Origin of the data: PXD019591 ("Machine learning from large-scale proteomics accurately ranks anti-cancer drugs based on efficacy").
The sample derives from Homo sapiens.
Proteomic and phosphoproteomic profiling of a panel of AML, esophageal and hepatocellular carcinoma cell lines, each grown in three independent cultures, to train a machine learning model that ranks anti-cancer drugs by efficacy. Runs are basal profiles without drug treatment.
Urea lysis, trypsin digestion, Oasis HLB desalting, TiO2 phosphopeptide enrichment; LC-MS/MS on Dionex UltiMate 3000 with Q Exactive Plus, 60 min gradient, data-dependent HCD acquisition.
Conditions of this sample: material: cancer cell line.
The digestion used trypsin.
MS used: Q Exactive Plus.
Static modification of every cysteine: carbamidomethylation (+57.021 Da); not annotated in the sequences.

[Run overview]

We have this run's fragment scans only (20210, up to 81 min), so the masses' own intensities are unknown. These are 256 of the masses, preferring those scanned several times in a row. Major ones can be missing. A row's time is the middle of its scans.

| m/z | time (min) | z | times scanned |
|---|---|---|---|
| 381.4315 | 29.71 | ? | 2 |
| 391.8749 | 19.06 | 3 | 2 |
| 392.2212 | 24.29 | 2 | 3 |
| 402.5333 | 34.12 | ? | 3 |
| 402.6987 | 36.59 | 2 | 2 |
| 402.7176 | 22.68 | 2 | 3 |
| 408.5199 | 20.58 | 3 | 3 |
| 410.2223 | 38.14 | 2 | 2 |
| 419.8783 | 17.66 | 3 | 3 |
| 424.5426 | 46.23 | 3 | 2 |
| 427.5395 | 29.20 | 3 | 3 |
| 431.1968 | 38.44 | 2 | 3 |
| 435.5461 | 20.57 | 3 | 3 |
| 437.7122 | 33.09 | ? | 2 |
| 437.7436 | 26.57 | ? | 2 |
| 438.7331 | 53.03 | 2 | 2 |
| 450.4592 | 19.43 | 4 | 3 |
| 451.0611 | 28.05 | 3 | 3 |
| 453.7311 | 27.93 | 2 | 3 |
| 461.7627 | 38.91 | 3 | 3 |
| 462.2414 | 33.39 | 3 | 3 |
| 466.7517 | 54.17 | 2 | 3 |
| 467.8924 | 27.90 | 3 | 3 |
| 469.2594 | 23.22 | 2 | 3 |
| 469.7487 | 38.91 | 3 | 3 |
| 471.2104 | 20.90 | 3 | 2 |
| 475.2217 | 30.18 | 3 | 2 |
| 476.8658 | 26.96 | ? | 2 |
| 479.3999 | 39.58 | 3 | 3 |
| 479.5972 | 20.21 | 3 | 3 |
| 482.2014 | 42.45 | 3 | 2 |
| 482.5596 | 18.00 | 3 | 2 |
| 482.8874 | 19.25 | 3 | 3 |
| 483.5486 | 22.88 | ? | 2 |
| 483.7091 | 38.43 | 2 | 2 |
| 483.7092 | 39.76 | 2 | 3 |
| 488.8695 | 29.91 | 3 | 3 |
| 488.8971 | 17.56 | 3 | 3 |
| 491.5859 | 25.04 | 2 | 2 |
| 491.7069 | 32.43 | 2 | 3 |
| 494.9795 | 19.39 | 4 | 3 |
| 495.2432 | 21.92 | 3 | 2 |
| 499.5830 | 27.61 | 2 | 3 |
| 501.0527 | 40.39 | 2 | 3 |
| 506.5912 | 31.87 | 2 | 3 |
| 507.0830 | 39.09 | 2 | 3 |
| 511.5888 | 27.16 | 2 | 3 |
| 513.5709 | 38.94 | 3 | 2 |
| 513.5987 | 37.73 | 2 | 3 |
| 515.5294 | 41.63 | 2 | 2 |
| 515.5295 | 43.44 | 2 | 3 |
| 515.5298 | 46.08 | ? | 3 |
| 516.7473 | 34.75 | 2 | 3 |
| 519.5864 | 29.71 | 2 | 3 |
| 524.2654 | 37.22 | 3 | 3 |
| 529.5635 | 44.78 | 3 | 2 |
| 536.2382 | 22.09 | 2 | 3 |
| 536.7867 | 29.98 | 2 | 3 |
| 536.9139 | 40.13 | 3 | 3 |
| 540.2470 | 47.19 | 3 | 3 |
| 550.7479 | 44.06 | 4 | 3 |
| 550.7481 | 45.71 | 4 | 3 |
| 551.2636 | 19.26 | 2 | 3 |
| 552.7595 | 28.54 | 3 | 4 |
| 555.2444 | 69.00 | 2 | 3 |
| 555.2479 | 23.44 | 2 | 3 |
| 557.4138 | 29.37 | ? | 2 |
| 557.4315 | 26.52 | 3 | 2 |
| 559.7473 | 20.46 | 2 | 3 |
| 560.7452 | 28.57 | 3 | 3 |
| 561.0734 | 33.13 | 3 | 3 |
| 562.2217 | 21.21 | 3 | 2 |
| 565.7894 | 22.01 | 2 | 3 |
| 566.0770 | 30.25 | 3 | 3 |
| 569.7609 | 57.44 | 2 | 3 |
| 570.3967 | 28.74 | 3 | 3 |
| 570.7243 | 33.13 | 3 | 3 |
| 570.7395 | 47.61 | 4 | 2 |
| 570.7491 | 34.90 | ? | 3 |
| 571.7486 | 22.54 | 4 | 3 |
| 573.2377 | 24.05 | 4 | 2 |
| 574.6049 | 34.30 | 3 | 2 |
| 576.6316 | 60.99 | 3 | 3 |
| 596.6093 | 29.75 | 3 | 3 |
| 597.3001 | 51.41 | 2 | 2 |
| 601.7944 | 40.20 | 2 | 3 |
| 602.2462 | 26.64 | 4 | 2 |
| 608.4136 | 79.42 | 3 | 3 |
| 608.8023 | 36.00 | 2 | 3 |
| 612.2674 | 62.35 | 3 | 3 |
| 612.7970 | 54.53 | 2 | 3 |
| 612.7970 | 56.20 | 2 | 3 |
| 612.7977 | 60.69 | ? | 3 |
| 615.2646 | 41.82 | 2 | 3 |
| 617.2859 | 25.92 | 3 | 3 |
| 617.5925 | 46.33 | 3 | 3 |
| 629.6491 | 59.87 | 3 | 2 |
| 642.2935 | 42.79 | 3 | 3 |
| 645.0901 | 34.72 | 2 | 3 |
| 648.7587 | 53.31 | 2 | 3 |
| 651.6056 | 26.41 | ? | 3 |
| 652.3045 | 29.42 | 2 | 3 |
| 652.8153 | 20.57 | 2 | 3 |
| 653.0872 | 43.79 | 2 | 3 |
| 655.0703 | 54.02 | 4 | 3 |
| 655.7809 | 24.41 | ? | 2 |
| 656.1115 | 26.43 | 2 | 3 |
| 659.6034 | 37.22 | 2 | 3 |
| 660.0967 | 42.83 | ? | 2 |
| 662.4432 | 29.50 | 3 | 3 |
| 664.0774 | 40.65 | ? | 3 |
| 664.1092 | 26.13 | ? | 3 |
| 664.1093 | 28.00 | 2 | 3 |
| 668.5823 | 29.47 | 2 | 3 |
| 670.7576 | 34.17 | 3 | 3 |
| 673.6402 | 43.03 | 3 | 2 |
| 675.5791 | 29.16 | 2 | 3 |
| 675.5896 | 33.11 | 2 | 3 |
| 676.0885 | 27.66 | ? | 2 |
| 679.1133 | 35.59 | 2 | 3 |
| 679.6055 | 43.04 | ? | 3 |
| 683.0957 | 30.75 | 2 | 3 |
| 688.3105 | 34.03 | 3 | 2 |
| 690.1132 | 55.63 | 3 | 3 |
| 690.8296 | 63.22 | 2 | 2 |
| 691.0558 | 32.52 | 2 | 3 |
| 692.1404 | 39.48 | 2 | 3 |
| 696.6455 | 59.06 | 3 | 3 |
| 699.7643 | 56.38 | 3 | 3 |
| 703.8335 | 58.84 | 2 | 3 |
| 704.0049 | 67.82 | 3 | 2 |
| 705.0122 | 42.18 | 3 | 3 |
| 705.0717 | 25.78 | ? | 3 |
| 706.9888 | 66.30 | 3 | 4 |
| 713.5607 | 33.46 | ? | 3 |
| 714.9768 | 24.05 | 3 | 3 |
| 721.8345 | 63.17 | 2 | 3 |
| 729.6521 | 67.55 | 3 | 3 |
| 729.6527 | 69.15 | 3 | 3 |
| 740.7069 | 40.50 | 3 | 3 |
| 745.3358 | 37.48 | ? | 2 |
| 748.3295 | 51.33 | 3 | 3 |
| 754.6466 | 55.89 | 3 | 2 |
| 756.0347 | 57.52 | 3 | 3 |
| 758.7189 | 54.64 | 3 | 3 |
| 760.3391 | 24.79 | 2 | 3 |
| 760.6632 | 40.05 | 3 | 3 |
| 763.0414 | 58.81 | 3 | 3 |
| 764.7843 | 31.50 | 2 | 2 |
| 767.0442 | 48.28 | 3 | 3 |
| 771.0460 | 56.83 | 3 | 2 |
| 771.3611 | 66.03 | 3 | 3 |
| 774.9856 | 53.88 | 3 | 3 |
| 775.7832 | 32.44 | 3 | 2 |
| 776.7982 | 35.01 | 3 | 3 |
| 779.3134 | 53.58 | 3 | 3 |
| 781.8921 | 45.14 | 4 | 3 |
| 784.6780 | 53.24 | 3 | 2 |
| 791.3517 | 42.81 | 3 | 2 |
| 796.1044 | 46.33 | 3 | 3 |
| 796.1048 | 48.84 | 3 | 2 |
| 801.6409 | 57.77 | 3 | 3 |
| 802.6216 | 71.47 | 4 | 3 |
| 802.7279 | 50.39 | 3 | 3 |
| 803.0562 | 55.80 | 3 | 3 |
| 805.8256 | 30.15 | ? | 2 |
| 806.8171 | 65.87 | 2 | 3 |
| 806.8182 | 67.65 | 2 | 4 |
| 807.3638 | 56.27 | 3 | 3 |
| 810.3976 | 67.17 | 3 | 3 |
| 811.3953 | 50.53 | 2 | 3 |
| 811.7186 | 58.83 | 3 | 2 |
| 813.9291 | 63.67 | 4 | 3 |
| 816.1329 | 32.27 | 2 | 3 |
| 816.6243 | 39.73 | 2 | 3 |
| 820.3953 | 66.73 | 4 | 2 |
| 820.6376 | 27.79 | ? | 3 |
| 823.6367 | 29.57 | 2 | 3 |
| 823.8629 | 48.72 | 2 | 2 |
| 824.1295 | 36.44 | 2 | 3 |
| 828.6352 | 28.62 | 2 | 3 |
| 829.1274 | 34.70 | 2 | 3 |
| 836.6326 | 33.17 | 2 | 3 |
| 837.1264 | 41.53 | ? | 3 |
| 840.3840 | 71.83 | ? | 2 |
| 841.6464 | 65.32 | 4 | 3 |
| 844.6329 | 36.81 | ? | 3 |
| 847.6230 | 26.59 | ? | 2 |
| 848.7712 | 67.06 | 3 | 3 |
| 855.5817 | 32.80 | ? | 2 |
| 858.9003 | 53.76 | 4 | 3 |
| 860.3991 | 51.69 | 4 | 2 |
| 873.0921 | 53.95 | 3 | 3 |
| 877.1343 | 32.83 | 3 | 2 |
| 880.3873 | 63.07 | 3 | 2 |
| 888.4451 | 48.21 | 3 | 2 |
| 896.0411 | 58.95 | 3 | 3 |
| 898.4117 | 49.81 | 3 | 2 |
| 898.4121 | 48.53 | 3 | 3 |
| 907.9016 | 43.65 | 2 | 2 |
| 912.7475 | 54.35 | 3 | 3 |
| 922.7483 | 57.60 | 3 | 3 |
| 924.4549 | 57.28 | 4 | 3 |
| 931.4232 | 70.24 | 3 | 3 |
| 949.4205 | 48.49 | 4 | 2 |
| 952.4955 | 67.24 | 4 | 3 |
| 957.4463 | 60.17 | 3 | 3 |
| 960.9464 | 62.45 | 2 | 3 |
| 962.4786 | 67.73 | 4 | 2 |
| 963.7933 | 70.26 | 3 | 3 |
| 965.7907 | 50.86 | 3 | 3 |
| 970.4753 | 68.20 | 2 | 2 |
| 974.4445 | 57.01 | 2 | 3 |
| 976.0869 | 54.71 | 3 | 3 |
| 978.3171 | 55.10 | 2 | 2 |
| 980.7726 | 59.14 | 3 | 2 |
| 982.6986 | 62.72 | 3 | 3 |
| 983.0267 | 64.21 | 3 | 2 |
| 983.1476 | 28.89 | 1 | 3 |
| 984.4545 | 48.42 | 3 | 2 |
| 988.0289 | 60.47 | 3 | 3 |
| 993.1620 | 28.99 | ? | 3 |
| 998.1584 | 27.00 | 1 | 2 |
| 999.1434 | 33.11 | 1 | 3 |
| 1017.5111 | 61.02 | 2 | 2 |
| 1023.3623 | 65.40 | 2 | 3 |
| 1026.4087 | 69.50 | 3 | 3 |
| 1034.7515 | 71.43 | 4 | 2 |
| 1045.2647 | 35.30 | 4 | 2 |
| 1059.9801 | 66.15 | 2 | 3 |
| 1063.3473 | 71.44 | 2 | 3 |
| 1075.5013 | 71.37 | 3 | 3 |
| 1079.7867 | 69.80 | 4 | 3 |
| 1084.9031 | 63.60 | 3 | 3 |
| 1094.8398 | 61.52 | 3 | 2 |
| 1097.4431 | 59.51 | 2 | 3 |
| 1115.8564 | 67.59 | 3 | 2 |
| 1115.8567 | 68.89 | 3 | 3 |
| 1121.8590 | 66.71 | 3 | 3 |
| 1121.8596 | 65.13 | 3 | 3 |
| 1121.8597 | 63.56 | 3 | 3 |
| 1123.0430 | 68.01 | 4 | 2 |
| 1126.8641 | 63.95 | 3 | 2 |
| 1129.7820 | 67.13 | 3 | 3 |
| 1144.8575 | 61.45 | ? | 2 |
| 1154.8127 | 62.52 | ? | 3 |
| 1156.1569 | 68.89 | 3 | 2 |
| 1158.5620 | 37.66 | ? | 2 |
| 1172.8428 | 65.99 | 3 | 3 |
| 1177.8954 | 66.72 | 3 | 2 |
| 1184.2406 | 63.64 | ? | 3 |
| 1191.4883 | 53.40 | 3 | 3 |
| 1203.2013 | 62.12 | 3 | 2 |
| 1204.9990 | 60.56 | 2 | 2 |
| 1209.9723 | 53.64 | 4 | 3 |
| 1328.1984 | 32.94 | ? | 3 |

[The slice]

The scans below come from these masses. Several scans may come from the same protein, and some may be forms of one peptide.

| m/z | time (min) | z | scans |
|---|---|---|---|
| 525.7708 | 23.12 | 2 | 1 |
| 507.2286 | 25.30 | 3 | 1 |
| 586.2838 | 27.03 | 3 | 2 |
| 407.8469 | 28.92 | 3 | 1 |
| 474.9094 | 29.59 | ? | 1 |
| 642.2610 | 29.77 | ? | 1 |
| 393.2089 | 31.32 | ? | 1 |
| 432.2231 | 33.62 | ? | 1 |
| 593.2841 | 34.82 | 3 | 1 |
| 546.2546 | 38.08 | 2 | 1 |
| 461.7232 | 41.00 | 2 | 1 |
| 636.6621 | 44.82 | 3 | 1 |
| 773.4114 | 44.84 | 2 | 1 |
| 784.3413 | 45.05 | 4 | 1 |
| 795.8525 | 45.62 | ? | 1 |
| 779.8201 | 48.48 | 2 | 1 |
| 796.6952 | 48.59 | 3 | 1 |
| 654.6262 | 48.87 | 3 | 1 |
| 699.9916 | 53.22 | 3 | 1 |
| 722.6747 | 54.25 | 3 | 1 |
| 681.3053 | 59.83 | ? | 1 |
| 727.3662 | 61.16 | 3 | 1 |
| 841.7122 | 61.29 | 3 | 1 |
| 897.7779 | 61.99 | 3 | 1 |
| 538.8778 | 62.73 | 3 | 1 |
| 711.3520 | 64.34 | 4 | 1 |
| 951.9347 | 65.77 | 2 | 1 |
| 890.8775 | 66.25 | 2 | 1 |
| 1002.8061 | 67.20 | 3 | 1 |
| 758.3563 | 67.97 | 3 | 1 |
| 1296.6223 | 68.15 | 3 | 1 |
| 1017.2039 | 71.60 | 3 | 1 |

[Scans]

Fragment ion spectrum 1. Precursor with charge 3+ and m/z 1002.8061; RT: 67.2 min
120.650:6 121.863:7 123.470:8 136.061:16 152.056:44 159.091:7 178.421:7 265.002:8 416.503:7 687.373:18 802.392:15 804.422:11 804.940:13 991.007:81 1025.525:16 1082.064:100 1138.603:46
What it could be:
1. GSMNNELLS[+79.9663]PEFGPVRDPLADGVEGLGR, strong, 90%
Protein: Membrane-associated phosphatidylinositol transfer protein 1 (PITPNM1, O00562)
Identified fragments: 687.373: y(7) | 802.392: y(8) | 804.422: y(16)(2+) | 991.007: y(19)(2+) | 1025.525: y(20)-98(2+) | 1082.064: y(21)-98(2+) | 1138.603: y(22)-98(2+)

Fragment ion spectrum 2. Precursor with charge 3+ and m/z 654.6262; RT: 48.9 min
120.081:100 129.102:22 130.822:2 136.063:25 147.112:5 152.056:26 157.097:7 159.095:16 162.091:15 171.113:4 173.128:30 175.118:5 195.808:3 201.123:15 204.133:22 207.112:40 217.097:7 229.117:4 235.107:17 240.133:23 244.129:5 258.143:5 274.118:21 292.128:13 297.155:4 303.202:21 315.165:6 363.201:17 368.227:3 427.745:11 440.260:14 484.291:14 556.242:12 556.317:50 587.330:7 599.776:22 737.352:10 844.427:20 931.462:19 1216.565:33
What it could be:
1. FSGVASVES[+79.9663]SSGEAFHVGK, weak, 45%
2. FSGVAS[+79.9663]VESSSGEAFHVGK, very weak, 25%
3. FSGVASVESS[+79.9663]SGEAFHVGK, very weak, 25%
The doubt is over which residue is modified.
Protein: Alpha-2-HS-glycoprotein (AHSG, P12763, Bos taurus), a common contaminant
Identified fragments (best match): 120.081: Imm-F | 129.102: y(1)-18 | 147.112: y(1) | 157.097: int GV | 171.113: int VA | 201.123: int VE-28 | 204.133: y(2) | 207.112: a(2) | 217.097: b(2)-18 | 229.117: int VE | 235.107: b(2) | 240.133: int VAS-18 | 244.129: int SGV | 258.143: int VAS | 274.118: b(3)-18 | 292.128: b(3) | 303.202: y(3) | 315.165: int SGVA | 440.260: y(4) | 587.330: y(5) | 737.352: y(15)-98(2+) | 844.427: y(8) | 931.462: y(9) | 1216.565: y(12)-98

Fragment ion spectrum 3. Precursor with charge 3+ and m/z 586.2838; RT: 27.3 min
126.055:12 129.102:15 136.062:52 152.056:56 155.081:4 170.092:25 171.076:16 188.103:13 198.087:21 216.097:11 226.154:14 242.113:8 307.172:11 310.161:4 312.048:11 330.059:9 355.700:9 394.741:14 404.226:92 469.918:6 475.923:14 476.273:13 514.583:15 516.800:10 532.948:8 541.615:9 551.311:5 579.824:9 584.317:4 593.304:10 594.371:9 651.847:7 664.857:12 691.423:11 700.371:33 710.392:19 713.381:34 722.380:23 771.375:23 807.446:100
What it could be:
1. QSPGSTS[+79.9663]PKPPHTLSR, strong, 85%
2. something unlisted, very weak, 15%
Protein: Ribosomal RNA-processing protein 8 (RRP8, O43159)
Identified fragments: 155.081: int PG | 188.103: a(2) | 198.087: b(2)-18 | 216.097: b(2) | 226.154: int PK | 242.113: int SPG | 307.172: y(5)(2+) | 355.700: y(6)(2+) | 404.226: y(7)(2+) | 514.583: y(14)(3+) | 516.800: y(9)(2+) | 551.311: y(10)-98(2+) | 710.392: y(6) | 722.380: y(14)-98(2+) | 771.375: y(14)(2+) | 807.446: y(7)

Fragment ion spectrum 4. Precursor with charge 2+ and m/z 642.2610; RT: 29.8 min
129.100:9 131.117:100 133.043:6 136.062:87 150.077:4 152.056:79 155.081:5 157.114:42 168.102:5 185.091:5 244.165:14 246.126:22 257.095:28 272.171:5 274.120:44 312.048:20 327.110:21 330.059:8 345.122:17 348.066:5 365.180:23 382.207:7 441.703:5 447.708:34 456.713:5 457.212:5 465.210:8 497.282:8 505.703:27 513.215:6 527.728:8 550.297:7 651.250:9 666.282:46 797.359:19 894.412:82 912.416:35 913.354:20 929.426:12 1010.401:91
What it could be:
1. LCPSCPASS[+79.9663]PK, moderate, 70%
2. LCPSCPAS[+79.9663]SPK, very weak, 20%
The doubt is over which residue is modified.
Protein: Insulin receptor substrate 2 (IRS2, Q9Y4H2)
Identified fragments (best match): 133.043: Imm-C(cam) | 244.165: y(2) | 246.126: a(2) | 274.120: b(2) | 327.110: int CPS-18 | 345.122: int CPS | 456.713: y(9)-98(2+) | 457.212: y(9)-98(2+)+i | 505.703: y(9)(2+) | 513.215: int PSCPA | 666.282: y(6) | 912.416: y(9)-98 | 913.354: y(8) | 1010.401: y(9)

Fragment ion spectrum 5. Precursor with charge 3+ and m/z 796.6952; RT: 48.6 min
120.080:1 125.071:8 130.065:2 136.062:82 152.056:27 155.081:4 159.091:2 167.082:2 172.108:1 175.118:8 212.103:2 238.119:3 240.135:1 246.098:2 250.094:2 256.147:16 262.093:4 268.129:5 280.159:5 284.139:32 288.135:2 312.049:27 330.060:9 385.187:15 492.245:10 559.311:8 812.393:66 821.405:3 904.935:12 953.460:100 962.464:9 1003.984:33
What it could be:
1. PWTPGQPGGLVGCPGSGGS[+79.9663]PMRR, moderate, 75%
2. PWTPGQPGGLVGCPGS[+79.9663]GGSPMRR, very weak, 10%
3. something unlisted, very weak, 15%
The doubt is over which residue is modified.
Protein: Insulin receptor substrate 2 (IRS2, Q9Y4H2)
Identified fragments (best match): 155.081: int PG | 159.091: Imm-W | 175.118: y(1) | 212.103: int PGG | 256.147: a(2) | 280.159: y(4)(2+) | 284.139: b(2) | 288.135: int WT | 385.187: b(3) | 492.245: y(10)-98(2+) | 559.311: y(4) | 812.393: y(17)-98(2+) | 904.935: y(19)-98(2+) | 953.460: y(20)-98(2+) | 1003.984: y(21)-98(2+)

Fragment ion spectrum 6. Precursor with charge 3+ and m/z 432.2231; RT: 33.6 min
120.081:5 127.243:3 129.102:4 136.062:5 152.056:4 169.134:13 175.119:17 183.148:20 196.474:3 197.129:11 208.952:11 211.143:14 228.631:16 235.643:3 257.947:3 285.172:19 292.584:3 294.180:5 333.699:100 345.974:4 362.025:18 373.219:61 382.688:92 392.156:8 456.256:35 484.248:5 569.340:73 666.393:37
What it could be:
1. KKY[+79.9663]EPPVPTR, very strong, 99%
Protein: 26S proteasome regulatory subunit 4 (PSMC1, P62191)
Identified fragments: 129.102: b(2)(2+) | 169.134: int PV-28 | 175.119: y(1) | 197.129: int PV | 285.172: y(5)(2+) | 294.180: int PPV | 333.699: y(6)(2+) | 373.219: y(3) | 569.340: y(5) | 666.393: y(6)

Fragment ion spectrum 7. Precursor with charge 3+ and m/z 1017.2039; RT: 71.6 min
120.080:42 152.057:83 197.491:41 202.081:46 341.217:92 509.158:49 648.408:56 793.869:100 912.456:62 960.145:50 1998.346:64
What it could be:
1. NSNPVIAELSQAINSGTLLSKPS[+79.9663]PPLPPK, weak, 55%
2. something unlisted, weak, 45%
Protein: Phosphatase and actin regulator 4 (PHACTR4, Q8IZ21), if the peptide is right
Identified fragments: 202.081: b(2) | 341.217: y(3) | 648.408: y(6) | 912.456: y(8)

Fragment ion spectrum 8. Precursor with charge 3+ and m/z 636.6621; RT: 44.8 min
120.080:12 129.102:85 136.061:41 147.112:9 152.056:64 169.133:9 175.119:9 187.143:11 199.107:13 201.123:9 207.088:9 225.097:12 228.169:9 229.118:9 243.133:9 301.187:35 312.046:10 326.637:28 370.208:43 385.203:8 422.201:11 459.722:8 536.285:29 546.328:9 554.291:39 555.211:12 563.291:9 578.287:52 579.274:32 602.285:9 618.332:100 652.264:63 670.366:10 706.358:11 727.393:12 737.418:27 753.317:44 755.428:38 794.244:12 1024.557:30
What it could be:
1. VKLESPTVSTLTPSS[+79.9663]PGK, strong, 85%
2. something unlisted, very weak, 15%
Protein: Pyrroline-5-carboxylate reductase 2 (PYCR2, Q96C36)
Identified fragments: 129.102: y(1)-18 | 147.112: y(1) | 228.169: b(2) | 301.187: y(3) | 326.637: y(6)(2+) | 370.208: y(4)-98 | 385.203: int SPTV | 554.291: y(6)-98 | 555.211: y(5) | 652.264: y(6) | 737.418: b(7)-18 | 753.317: y(7) | 755.428: b(7) | 1024.557: b(10)-18

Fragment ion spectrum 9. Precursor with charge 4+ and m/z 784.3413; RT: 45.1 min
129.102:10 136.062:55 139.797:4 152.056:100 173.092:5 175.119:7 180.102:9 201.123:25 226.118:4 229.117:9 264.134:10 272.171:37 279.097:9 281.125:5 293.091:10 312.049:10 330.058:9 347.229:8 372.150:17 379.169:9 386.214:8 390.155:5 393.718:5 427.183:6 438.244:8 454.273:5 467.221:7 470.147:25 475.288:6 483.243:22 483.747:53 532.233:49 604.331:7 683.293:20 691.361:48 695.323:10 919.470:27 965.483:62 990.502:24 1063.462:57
What it could be:
1. VES[+79.9663]EESGDEEGKKHSS[+79.9663]GIVADLSEQSLK, very weak, 20%
2. VES[+79.9663]EESGDEEGKKHS[+79.9663]SGIVADLSEQSLK, very weak, 15%
3. VES[+79.9663]EES[+79.9663]GDEEGKKHSSGIVADLSEQSLK, very weak, 15%
4. VESEESGDEEGKKHS[+79.9663]S[+79.9663]GIVADLSEQSLK, very weak, 15%
5. something unlisted, very weak, 35%
The doubt is over which residue is modified.
Protein: Protein phosphatase 1 regulatory subunit 7 (PPP1R7, Q15435), if the peptide is right
Identified fragments (best match): 129.102: y(1)-18 | 201.123: a(2) | 229.117: b(2) | 347.229: y(3) | 393.718: y(7)-18(2+) | 427.183: b(4)-98 | 475.288: y(4) | 604.331: y(5) | 691.361: y(6) | 919.470: y(8) | 990.502: y(9)

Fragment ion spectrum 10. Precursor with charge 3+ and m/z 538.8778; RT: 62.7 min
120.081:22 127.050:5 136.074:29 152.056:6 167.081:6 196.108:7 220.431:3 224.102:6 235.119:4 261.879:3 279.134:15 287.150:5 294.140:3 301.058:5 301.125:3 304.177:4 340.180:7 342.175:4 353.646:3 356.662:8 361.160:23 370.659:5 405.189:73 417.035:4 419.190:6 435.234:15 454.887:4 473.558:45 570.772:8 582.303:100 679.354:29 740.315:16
What it could be:
1. GS[+79.9663]PHYFS[+79.9663]PFRPY, strong, 95%
Protein: Serine/arginine-rich splicing factor 9 (SRSF9, Q13242)
Identified fragments: 120.081: Imm-F | 127.050: b(2)-98 | 136.074: Imm-Y | 224.102: b(3)-98 | 235.119: int PH | 279.134: y(2) | 304.177: int FR | 340.180: y(5)(2+) | 361.160: b(4)-98 | 435.234: y(3) | 582.303: y(4) | 679.354: y(5)

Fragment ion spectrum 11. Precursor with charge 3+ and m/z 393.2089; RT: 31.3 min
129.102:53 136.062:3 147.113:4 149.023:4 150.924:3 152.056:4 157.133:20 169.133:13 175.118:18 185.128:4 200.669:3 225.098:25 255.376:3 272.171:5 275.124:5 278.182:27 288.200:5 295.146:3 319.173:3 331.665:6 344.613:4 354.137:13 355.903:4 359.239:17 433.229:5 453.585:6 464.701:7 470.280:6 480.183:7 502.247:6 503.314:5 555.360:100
What it could be:
1. AWIT[+79.9663]APVALR, strong, 90%
Protein: Desmoglein-2 (DSG2, Q14126)
Identified fragments: 157.133: int AL-28 | 175.118: y(1) | 185.128: int AL | 278.182: y(5)(2+) | 288.200: y(2) | 359.239: y(3) | 555.360: y(5)

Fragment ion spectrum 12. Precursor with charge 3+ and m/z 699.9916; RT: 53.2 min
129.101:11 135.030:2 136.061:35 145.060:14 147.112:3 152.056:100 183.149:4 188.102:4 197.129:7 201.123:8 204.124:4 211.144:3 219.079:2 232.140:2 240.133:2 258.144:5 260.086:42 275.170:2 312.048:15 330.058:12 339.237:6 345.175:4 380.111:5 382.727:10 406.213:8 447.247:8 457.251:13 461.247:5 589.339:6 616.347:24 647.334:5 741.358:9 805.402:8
What it could be:
1. SGDLGDMEPLKGTT[+79.9663]PLMQK, weak, 60%
2. SGDLGDMEPLKGT[+79.9663]TPLMQK, very weak, 30%
The doubt is over which residue is modified.
Protein: a variant or close relative of Catenin delta-1 (CTNND1, O60716)
Identified fragments (best match): 129.101: y(1)-18 | 145.060: b(2) | 147.112: y(1) | 258.144: y(2)-17 | 260.086: b(3) | 275.170: y(2) | 339.237: int PLK | 406.213: y(3) | 616.347: y(5) | 647.334: y(11)(2+)

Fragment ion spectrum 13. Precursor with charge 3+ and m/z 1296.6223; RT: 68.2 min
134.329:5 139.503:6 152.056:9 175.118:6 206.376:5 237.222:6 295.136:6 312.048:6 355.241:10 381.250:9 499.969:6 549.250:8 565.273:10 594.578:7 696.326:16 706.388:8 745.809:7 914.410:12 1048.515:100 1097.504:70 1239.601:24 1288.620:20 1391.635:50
What it could be:
1. ENSGSSSIGIPIAVPTPSPPTIGPAAPGS[+79.9663]APGSQYGTMTR, weak, 60%
2. something unlisted, weak, 40%
Protein: Isoform 3 of Abl interactor 1 (ABI1, Q8IZP0-3), if the peptide is right
Identified fragments: 175.118: y(1) | 381.250: int IGIP | 549.250: y(10)(2+) | 565.273: y(5) | 696.326: y(14)-98(2+) | 914.410: b(10)-18 | 1048.515: y(22)-98(2+) | 1097.504: y(10) | 1239.601: y(26)-98(2+) | 1288.620: y(26)(2+) | 1391.635: y(14)-98

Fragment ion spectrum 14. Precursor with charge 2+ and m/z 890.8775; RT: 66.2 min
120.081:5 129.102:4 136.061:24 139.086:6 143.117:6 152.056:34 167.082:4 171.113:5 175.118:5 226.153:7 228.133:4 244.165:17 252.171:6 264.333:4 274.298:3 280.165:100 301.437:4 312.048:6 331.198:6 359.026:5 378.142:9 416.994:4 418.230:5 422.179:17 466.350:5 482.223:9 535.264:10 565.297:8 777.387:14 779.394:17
What it could be:
1. S[+79.9663]PLSDYMNLDFSSPK, very strong, 99%
Protein: Insulin receptor substrate 2 (IRS2, Q9Y4H2)
Identified fragments: 120.081: Imm-F | 129.102: y(1)-18 | 167.082: b(2)-98 | 226.153: y(2)-18 | 228.133: int NL | 244.165: y(2) | 280.165: b(3)-98 | 331.198: y(3) | 378.142: b(3) | 418.230: y(4) | 482.223: b(5)-98 | 565.297: y(5)

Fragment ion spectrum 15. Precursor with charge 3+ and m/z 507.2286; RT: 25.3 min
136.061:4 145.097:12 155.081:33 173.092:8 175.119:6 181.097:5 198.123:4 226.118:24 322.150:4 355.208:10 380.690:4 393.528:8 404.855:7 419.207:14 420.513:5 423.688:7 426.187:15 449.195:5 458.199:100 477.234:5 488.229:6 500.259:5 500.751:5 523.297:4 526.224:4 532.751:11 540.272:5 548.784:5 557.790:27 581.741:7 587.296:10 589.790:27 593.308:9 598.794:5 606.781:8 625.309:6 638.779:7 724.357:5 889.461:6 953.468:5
What it could be:
1. ATAPQTQHVS[+79.9663]PM[+15.9949]R, very strong, 99%
Protein: Elongation factor 1-delta (EEF1D, P29692)
Identified fragments: 145.097: a(2) | 155.081: b(2)-18 | 173.092: b(2) | 175.119: y(1) | 226.118: b(3)-18 | 322.150: y(2) | 355.208: y(3)-64 | 419.207: y(3) | 426.187: y(10)(3+) | 477.234: y(8)-98(2+) | 488.229: y(4)-98 | 526.224: y(8)(2+) | 581.741: y(9)-17(2+) | 587.296: y(5)-98 | 589.790: y(10)-98(2+) | 606.781: y(10)-64(2+) | 625.309: y(11)-98(2+) | 638.779: y(10)(2+) | 724.357: y(6)-98 | 953.468: y(8)-98

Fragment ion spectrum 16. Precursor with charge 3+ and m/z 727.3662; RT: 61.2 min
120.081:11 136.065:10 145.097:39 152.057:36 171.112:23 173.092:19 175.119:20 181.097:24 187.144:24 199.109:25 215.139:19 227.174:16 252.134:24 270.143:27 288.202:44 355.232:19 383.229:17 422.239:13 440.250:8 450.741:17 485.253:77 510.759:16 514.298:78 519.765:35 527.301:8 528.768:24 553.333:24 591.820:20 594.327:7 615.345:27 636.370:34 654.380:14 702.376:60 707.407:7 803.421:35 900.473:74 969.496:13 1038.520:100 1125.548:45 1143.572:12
What it could be:
1. TAPTALGITLSSS[+79.9663]PTSTPELR, strong, 95%
Protein: Multiple PDZ domain protein (MPDZ, O75970)
Identified fragments: 145.097: a(2) | 171.112: int LG | 173.092: b(2) | 175.119: y(1) | 181.097: int PT-18 | 187.144: int IT-28 | 199.109: int PT | 215.139: int IT | 252.134: b(3)-18 | 270.143: b(3) | 288.202: y(2) | 355.232: int ALGI | 383.229: int PTAL | 440.250: int PTALG | 450.741: y(8)(2+) | 485.253: y(9)-98(2+) | 514.298: y(4) | 528.768: y(10)-98(2+) | 553.333: int PTALGI | 594.327: b(7)-18 | 615.345: y(5) | 702.376: y(6) | 707.407: b(8)-18 | 803.421: y(7) | 900.473: y(8) | 969.496: y(9)-98 | 1143.572: y(11)-98

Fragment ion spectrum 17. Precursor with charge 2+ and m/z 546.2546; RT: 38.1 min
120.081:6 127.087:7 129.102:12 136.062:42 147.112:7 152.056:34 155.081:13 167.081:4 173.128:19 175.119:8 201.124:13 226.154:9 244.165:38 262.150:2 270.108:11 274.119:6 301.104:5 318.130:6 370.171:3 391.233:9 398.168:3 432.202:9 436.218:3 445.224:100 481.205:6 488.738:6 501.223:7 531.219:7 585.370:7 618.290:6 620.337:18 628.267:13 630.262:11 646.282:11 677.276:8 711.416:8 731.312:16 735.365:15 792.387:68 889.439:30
What it could be: not identified

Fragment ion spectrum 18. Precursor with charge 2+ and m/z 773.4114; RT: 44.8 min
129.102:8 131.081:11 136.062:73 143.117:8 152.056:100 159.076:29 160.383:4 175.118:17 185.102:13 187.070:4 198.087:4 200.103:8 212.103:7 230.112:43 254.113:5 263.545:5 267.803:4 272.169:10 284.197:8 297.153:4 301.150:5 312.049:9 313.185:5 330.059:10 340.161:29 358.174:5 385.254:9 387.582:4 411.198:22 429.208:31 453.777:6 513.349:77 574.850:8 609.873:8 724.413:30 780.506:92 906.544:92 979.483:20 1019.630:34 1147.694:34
What it could be:
1. SAAAGALGS[+79.9663]PGLPLRK, very strong, 99%
Protein: Liprin-alpha-3 (PPFIA3, O75145)
Identified fragments: 129.102: y(1)-18 | 131.081: a(2) | 159.076: b(2) | 200.103: int AAG | 212.103: b(3)-18 | 230.112: b(3) | 301.150: b(4) | 313.185: int AGAL | 340.161: b(5)-18 | 358.174: b(5) | 411.198: b(6)-18 | 429.208: b(6) | 453.777: y(9)-98(2+) | 513.349: y(4) | 609.873: y(13)-98(2+) | 780.506: y(7) | 906.544: y(9)-98 | 1019.630: y(10)-98 | 1147.694: y(12)-98

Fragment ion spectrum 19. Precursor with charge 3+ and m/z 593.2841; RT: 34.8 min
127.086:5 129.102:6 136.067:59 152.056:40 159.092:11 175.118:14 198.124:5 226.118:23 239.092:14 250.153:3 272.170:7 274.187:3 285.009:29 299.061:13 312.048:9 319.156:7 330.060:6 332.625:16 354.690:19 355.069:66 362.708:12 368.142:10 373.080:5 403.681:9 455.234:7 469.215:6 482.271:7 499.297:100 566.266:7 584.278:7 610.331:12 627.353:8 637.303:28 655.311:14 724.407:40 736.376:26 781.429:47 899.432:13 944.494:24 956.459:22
What it could be:
1. APS[+79.9663]RQDVYGPQPQVR, very strong, 99%
Protein: Catenin delta-1 (CTNND1, O60716)
Identified fragments: 175.118: y(1) | 198.124: int PQ-28 | 226.118: int PQ | 250.153: y(4)(2+) | 274.187: y(2) | 319.156: b(6)-98(2+) | 362.708: y(6)(2+) | 368.142: b(6)(2+) | 482.271: y(4)-17 | 499.297: y(4) | 610.331: y(5)-17 | 627.353: y(5) | 637.303: b(6)-98 | 724.407: y(6) | 736.376: b(7)-98 | 781.429: y(7) | 899.432: b(8)-98 | 944.494: y(8) | 956.459: b(9)-98

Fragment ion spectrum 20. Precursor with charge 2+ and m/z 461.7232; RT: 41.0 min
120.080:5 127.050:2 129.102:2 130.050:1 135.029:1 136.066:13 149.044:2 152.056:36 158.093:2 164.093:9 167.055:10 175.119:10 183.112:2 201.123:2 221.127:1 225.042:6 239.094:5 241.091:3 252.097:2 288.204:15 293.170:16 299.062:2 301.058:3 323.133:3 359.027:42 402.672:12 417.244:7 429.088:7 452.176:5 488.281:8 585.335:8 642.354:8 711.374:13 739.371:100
What it could be:
1. LS[+79.9663]GPAELR, very strong, 99%
Protein: Melanoma inhibitory activity protein 2 (MIA2, Q96PC5) (or a close relative)
Identified fragments: 158.093: y(1)-17 | 175.119: y(1) | 183.112: b(2)-98 | 288.204: y(2) | 293.170: y(5)(2+) | 417.244: y(3) | 488.281: y(4) | 585.335: y(5) | 642.354: y(6) | 711.374: y(7)-98

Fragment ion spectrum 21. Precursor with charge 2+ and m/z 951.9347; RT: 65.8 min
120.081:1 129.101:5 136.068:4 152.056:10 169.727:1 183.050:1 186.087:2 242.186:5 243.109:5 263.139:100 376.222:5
What it could be:
1. KLS[+79.9663]LGQYDNDAGGQLPF, very weak, 35%
2. KLSLGQY[+79.9663]DNDAGGQLPF, very weak, 25%
3. something unlisted, weak, 40%
The doubt is over which residue is modified.
Protein: Tensin-3 (TNS3, Q68CZ2), if the peptide is right
Identified fragments (best match): 120.081: Imm-F | 186.087: int GQ | 242.186: b(2) | 243.109: int GGQ | 263.139: y(2) | 376.222: y(3)

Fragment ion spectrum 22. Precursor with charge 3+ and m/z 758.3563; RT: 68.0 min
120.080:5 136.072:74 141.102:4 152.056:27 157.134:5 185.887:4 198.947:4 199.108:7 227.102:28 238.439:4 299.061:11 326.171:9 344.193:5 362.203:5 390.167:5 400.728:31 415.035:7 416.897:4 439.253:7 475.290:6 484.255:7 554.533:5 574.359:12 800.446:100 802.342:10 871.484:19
What it could be:
1. TWTLCGT[+79.9663]PEYLAPEVIQSK, weak, 40%
2. T[+79.9663]WTLCGTPEYLAPEVIQSK, very weak, 30%
3. TWTLCGTPEY[+79.9663]LAPEVIQSK, very weak, 10%
4. TWT[+79.9663]LCGTPEYLAPEVIQSK, very weak, 10%
The doubt is over which residue is modified.
Protein: cAMP-dependent protein kinase catalytic subunit PRKX (PRKX, P51817) (or a close relative)
Identified fragments (best match): 199.108: int PE-28 | 227.102: int PE | 326.171: int PEV | 344.193: y(3)-18 | 362.203: y(3) | 390.167: int PEY | 400.728: y(7)(2+) | 439.253: int PEVI | 475.290: y(4) | 484.255: b(4)-18 | 574.359: y(5) | 800.446: y(7) | 802.342: b(7)-98 | 871.484: y(8)

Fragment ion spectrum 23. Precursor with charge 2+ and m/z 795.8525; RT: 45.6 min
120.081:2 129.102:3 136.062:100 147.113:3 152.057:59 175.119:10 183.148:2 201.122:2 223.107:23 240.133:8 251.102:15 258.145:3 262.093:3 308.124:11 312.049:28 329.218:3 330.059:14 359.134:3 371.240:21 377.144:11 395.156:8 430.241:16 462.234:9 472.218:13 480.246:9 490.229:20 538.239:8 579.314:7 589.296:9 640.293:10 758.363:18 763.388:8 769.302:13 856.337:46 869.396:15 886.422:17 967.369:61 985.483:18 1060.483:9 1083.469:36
What it could be:
1. SYGSLVQSACS[+79.9663]PVR, very strong, 99%
Protein: LysM and putative peptidoglycan-binding domain-containing protein 1 (LYSMD1, Q96S90)
Identified fragments: 175.119: y(1) | 201.122: int SL | 223.107: a(2) | 240.133: int GSL-18 | 251.102: b(2) | 258.145: int GSL | 308.124: b(3) | 371.240: y(3) | 377.144: b(4)-18 | 395.156: b(4) | 490.229: b(5)-18 | 538.239: y(4) | 589.296: b(6)-18 | 758.363: y(7)-98 | 769.302: y(6) | 856.337: y(7) | 886.422: y(8)-98 | 967.369: y(8)-17 | 985.483: y(9)-98 | 1083.469: y(9)

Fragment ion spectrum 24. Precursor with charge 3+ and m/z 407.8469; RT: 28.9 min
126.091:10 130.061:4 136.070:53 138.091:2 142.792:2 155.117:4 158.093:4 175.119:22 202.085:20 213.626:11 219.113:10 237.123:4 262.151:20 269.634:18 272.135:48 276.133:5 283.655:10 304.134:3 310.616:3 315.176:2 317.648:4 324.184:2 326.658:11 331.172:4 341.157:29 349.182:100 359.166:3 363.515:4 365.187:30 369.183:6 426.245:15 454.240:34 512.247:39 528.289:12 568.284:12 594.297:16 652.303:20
What it could be:
1. RDSLGT[+79.9663]YSSR, strong, 90%
2. RDS[+79.9663]LGTYSSR, very weak, 10%
The doubt is over which residue is modified.
Protein: 182 kDa tankyrase-1-binding protein (TNKS1BP1, Q9C0C2)
Identified fragments (best match): 158.093: y(1)-17 | 175.119: y(1) | 262.151: y(2) | 272.135: b(2) | 326.658: y(6)-98(2+) | 331.172: a(3) | 341.157: b(3)-18 | 349.182: y(3) | 359.166: b(3) | 454.240: b(4)-18 | 512.247: y(4) | 652.303: y(6)-98

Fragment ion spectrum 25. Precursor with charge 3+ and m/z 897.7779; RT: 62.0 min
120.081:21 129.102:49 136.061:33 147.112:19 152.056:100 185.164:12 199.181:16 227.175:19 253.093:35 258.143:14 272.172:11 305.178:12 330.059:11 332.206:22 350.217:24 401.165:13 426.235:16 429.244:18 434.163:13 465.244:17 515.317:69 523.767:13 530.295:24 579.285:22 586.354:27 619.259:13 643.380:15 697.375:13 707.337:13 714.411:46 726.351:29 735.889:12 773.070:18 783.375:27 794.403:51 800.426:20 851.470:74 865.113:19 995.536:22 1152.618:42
What it could be:
1. VIHDNFGIVEGLM[+15.9949]TTVHAITAT[+79.9663]QK, moderate, 65%
2. VIHDNFGIVEGLM[+15.9949]TTVHAIT[+79.9663]ATQK, very weak, 30%
The doubt is over which residue is modified.
Protein: Glyceraldehyde-3-phosphate dehydrogenase (GAPDH, P04406)
Identified fragments (best match): 120.081: Imm-F | 129.102: y(1)-18 | 147.112: y(1) | 185.164: a(2) | 253.093: int HD | 258.143: y(2)-17 | 332.206: b(3)-18 | 350.217: b(3) | 426.235: y(8)-98(2+) | 429.244: y(4)-98 | 434.163: int DNFG | 465.244: b(4) | 530.295: y(5)-98 | 579.285: b(5) | 643.380: y(6)-98 | 714.411: y(7)-98 | 726.351: b(6) | 783.375: b(7) | 851.470: y(8)-98 | 865.113: parent-98(3+) | 995.536: b(9)

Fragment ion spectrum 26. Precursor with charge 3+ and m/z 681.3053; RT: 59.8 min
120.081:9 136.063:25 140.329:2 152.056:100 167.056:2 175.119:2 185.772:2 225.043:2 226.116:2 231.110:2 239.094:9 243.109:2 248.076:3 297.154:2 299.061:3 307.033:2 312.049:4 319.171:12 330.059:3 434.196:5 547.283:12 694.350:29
What it could be:
1. FTSQGS[+79.9663]YGVAGNVFIDSGR, very weak, 25%
2. FT[+79.9663]SQGSYGVAGNVFIDSGR, very weak, 25%
3. FTS[+79.9663]QGSYGVAGNVFIDSGR, very weak, 20%
4. FTSQGSY[+79.9663]GVAGNVFIDSGR, very weak, 15%
The doubt is over which residue is modified.
Protein: E3 ubiquitin-protein ligase Midline-1 (MID1, O15344)
Identified fragments (best match): 120.081: Imm-F | 175.119: y(1) | 231.110: b(2)-18 | 243.109: int AGN | 319.171: y(3) | 434.196: y(4) | 547.283: y(5) | 694.350: y(6)

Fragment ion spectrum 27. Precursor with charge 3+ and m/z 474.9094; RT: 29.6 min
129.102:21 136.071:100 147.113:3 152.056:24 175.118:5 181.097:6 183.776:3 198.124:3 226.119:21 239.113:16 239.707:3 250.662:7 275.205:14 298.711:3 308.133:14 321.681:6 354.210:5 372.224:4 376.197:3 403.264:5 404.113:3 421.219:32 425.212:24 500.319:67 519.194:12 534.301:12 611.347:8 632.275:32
What it could be:
1. THS[+79.9663]LLYQPQKK, strong, 95%
Protein: Adhesion G protein-coupled receptor L2 (ADGRL2, O95490)
Identified fragments: 129.102: y(1)-18 | 147.113: y(1) | 198.124: int QP-28 | 226.119: int QP | 239.113: b(2) | 250.662: y(4)(2+) | 275.205: y(2) | 308.133: b(3)-98 | 354.210: int PQK | 403.264: y(3) | 421.219: b(4)-98 | 500.319: y(4) | 519.194: b(4) | 534.301: b(5)-98 | 611.347: y(5)-17 | 632.275: b(5)

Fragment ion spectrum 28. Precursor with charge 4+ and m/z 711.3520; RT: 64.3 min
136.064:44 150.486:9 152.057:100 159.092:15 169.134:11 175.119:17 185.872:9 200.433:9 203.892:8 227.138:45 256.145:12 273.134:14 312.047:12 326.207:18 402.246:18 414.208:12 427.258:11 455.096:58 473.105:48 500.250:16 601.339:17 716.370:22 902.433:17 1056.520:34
What it could be:
1. [+42.0106]-ALVTVSRS[+79.9663]PPGSGASTPVGPWDQAVQR, weak, 55%
2. [+42.0106]-ALVTVS[+79.9663]RSPPGSGASTPVGPWDQAVQR, very weak, 10%
3. [+42.0106]-ALVTVSRSPPGSGAST[+79.9663]PVGPWDQAVQR, very weak, 10%
4. [+42.0106]-ALVTVSRSPPGSGAS[+79.9663]TPVGPWDQAVQR, very weak, 5%
5. something unlisted, very weak, 20%
The doubt is over which residue is modified.
Protein: Protein phosphatase Slingshot homolog 3 (SSH3, Q8TE77)
Identified fragments (best match): 159.092: Imm-W | 175.119: y(1) | 227.138: b(2) | 326.207: b(3) | 402.246: y(3) | 427.258: b(4) | 500.250: y(8)(2+) | 601.339: y(5) | 716.370: y(6) | 902.433: y(7) | 1056.520: y(9)

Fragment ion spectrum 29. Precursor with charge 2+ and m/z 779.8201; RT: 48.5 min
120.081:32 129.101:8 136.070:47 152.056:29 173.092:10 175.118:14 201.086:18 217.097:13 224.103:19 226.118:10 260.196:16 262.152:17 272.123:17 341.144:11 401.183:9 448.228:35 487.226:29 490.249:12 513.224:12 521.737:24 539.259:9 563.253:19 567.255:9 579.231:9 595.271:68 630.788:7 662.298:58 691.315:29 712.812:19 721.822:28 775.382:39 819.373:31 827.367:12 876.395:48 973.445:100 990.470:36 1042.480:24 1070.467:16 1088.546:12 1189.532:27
What it could be:
1. EAAFS[+79.9663]PGQQDWSR, very strong, 99%
Protein: 182 kDa tankyrase-1-binding protein (TNKS1BP1, Q9C0C2)
Identified fragments: 120.081: Imm-F | 173.092: a(2) | 175.118: y(1) | 201.086: b(2) | 262.152: y(2) | 272.123: b(3) | 401.183: b(4)-18 | 448.228: y(3) | 487.226: y(8)(2+) | 521.737: y(9)-98(2+) | 563.253: y(4) | 595.271: y(10)-98(2+) | 630.788: y(11)-98(2+) | 691.315: y(5) | 819.373: y(6) | 876.395: y(7) | 973.445: y(8) | 1189.532: y(10)-98

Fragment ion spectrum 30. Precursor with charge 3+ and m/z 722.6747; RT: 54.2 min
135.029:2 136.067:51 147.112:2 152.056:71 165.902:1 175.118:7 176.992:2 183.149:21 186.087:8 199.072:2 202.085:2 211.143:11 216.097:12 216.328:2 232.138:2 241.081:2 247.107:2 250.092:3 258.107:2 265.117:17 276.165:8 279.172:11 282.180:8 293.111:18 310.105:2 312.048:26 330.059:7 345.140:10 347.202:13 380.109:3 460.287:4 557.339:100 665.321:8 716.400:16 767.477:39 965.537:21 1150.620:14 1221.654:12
What it could be:
1. YESQEPLAGQES[+79.9663]PLPLATR, very strong, 99%
Protein: 182 kDa tankyrase-1-binding protein (TNKS1BP1, Q9C0C2)
Identified fragments: 175.118: y(1) | 183.149: int PL-28 | 186.087: int GQ | 211.143: int PL | 216.097: int SQ | 258.107: int QE | 265.117: a(2) | 276.165: y(2) | 279.172: y(5)(2+) | 282.180: int PLA | 293.111: b(2) | 345.140: int ESQ | 347.202: y(3) | 460.287: y(4) | 557.339: y(5) | 716.400: y(14)-98(2+) | 767.477: y(7) | 965.537: y(9)-98 | 1150.620: y(11)-98 | 1221.654: y(12)-98

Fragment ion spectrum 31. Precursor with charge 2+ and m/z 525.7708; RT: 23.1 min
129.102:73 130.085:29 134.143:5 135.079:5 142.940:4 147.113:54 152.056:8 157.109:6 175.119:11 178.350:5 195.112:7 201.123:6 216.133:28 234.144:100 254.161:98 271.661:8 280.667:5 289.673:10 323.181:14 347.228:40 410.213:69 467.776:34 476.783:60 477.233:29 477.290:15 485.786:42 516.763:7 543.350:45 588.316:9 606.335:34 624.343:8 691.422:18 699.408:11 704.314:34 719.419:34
What it could be:
1. RPSS[+79.9663]PVISK, weak, 60%
2. RPS[+79.9663]SPVISK, weak, 40%
The doubt is over which residue is modified.
Protein: MAP7 domain-containing protein 2 (MAP7D2, Q96T17)
Identified fragments (best match): 129.102: y(1)-18 | 130.085: y(1)-17 | 147.113: y(1) | 201.123: int IS | 216.133: y(2)-18 | 234.144: y(2) | 254.161: b(2) | 323.181: b(3)-18 | 347.228: y(3) | 410.213: b(4)-98 | 476.783: parent-98(2+) | 516.763: parent-18(2+) | 543.350: y(5) | 606.335: b(6)-98 | 699.408: y(7)-98 | 704.314: b(6) | 719.419: b(7)-98

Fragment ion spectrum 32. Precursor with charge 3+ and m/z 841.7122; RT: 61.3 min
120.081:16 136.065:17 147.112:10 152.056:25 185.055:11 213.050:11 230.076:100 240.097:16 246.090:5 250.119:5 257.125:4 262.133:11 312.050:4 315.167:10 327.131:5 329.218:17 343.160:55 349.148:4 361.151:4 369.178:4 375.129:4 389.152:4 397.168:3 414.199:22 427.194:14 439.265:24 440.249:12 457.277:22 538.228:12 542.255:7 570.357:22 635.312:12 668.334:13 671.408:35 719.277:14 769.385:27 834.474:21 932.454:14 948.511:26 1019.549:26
What it could be:
1. DNLAQQSFNMEQANYTIQS[+79.9663]LK, very strong, 99%
Protein: Charged multivesicular body protein 5 (CHMP5, Q9NZZ3)
Identified fragments: 120.081: Imm-F | 147.112: y(1) | 213.050: b(2)-17 | 230.076: b(2) | 246.090: int NM | 257.125: int QQ | 315.167: a(3) | 329.218: y(3)-98 | 343.160: b(3) | 349.148: int SFN | 397.168: b(4)-17 | 414.199: b(4) | 427.194: y(3) | 457.277: y(4)-98 | 538.228: y(4)-17 | 542.255: b(5) | 570.357: y(5)-98 | 668.334: y(5) | 671.408: y(6)-98 | 769.385: y(6) | 834.474: y(7)-98 | 932.454: y(7) | 948.511: y(8)-98 | 1019.549: y(9)-98

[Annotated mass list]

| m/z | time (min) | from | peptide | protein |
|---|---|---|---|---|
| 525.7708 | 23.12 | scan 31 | RPSS[+79.9663]PVISK (site uncertain) | MAP7D2 |
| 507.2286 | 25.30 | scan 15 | ATAPQTQHVS[+79.9663]PM[+15.9949]R | EEF1D |
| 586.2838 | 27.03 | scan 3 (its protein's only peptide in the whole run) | QSPGSTS[+79.9663]PKPPHTLSR | RRP8 (rests on one peptide) |
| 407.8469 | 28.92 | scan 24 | RDSLGT[+79.9663]YSSR (site uncertain) | TNKS1BP1 |
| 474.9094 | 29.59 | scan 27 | THS[+79.9663]LLYQPQKK | ADGRL2 |
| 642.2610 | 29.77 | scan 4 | LCPSCPASS[+79.9663]PK (site uncertain) | IRS2 |
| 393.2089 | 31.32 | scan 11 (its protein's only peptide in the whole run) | AWIT[+79.9663]APVALR | DSG2 (rests on one peptide) |
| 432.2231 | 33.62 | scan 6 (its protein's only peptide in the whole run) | KKY[+79.9663]EPPVPTR | PSMC1 (rests on one peptide) |
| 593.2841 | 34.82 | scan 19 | APS[+79.9663]RQDVYGPQPQVR | CTNND1 |
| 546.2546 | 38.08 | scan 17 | no label | - |
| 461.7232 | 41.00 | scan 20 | LS[+79.9663]GPAELR | MIA2 (or a close relative) |
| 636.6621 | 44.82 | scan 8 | VKLESPTVSTLTPSS[+79.9663]PGK | PYCR2 |
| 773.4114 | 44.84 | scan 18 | SAAAGALGS[+79.9663]PGLPLRK | PPFIA3 |
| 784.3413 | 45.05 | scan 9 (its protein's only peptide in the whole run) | VES[+79.9663]EESGDEEGKKHSS[+79.9663]GIVADLSEQSLK (only a guess) | PPP1R7, if the peptide is right (rests on one peptide) |
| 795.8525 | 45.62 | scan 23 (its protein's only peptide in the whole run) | SYGSLVQSACS[+79.9663]PVR | LYSMD1 (rests on one peptide) |
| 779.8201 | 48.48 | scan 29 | EAAFS[+79.9663]PGQQDWSR | TNKS1BP1 |
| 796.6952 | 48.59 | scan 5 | PWTPGQPGGLVGCPGSGGS[+79.9663]PMRR (site uncertain) | IRS2 |
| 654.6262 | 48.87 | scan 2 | FSGVASVES[+79.9663]SSGEAFHVGK (site uncertain) | AHSG of Bos taurus, a contaminant |
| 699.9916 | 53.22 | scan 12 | SGDLGDMEPLKGTT[+79.9663]PLMQK (site uncertain) | a variant or close relative of CTNND1 |
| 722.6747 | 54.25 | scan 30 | YESQEPLAGQES[+79.9663]PLPLATR | TNKS1BP1 |
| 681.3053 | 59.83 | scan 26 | FTSQGS[+79.9663]YGVAGNVFIDSGR (site uncertain) | MID1 |
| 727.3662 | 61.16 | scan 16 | TAPTALGITLSSS[+79.9663]PTSTPELR | MPDZ |
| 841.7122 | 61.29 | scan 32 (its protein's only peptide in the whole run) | DNLAQQSFNMEQANYTIQS[+79.9663]LK | CHMP5 (rests on one peptide) |
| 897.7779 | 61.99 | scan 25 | VIHDNFGIVEGLM[+15.9949]TTVHAITAT[+79.9663]QK (site uncertain) | GAPDH |
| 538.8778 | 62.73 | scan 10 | GS[+79.9663]PHYFS[+79.9663]PFRPY | SRSF9 |
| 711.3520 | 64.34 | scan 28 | [+42.0106]-ALVTVSRS[+79.9663]PPGSGASTPVGPWDQAVQR (site uncertain) | SSH3 |
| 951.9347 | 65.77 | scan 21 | KLS[+79.9663]LGQYDNDAGGQLPF (only a guess) | TNS3, if the peptide is right |
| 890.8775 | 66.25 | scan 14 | S[+79.9663]PLSDYMNLDFSSPK | IRS2 |
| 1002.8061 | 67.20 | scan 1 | GSMNNELLS[+79.9663]PEFGPVRDPLADGVEGLGR | PITPNM1 |
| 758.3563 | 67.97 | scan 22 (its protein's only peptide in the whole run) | TWTLCGT[+79.9663]PEYLAPEVIQSK (site uncertain) | PRKX (or a close relative) (rests on one peptide) |
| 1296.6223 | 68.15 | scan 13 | ENSGSSSIGIPIAVPTPSPPTIGPAAPGS[+79.9663]APGSQYGTMTR (uncertain) | ABI1, if the peptide is right |
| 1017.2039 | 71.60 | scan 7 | NSNPVIAELSQAINSGTLLSKPS[+79.9663]PPLPPK (uncertain) | PHACTR4, if the peptide is right |

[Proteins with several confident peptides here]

- Scans 4, 5 and 14: 3 peptides of Insulin receptor substrate 2 (IRS2, Q9Y4H2). These scans cover residues 612-622, 973-987 and 1219-1241 of its 1338 residues.
- Scans 12 and 19: 2 peptides of Catenin delta-1 (CTNND1, O60716) or of its close relatives.
- Scans 24, 29 and 30: 3 peptides of 182 kDa tankyrase-1-binding protein (TNKS1BP1, Q9C0C2). These scans cover residues 590-608, 870-879 and 1099-1111 of its 1729 residues.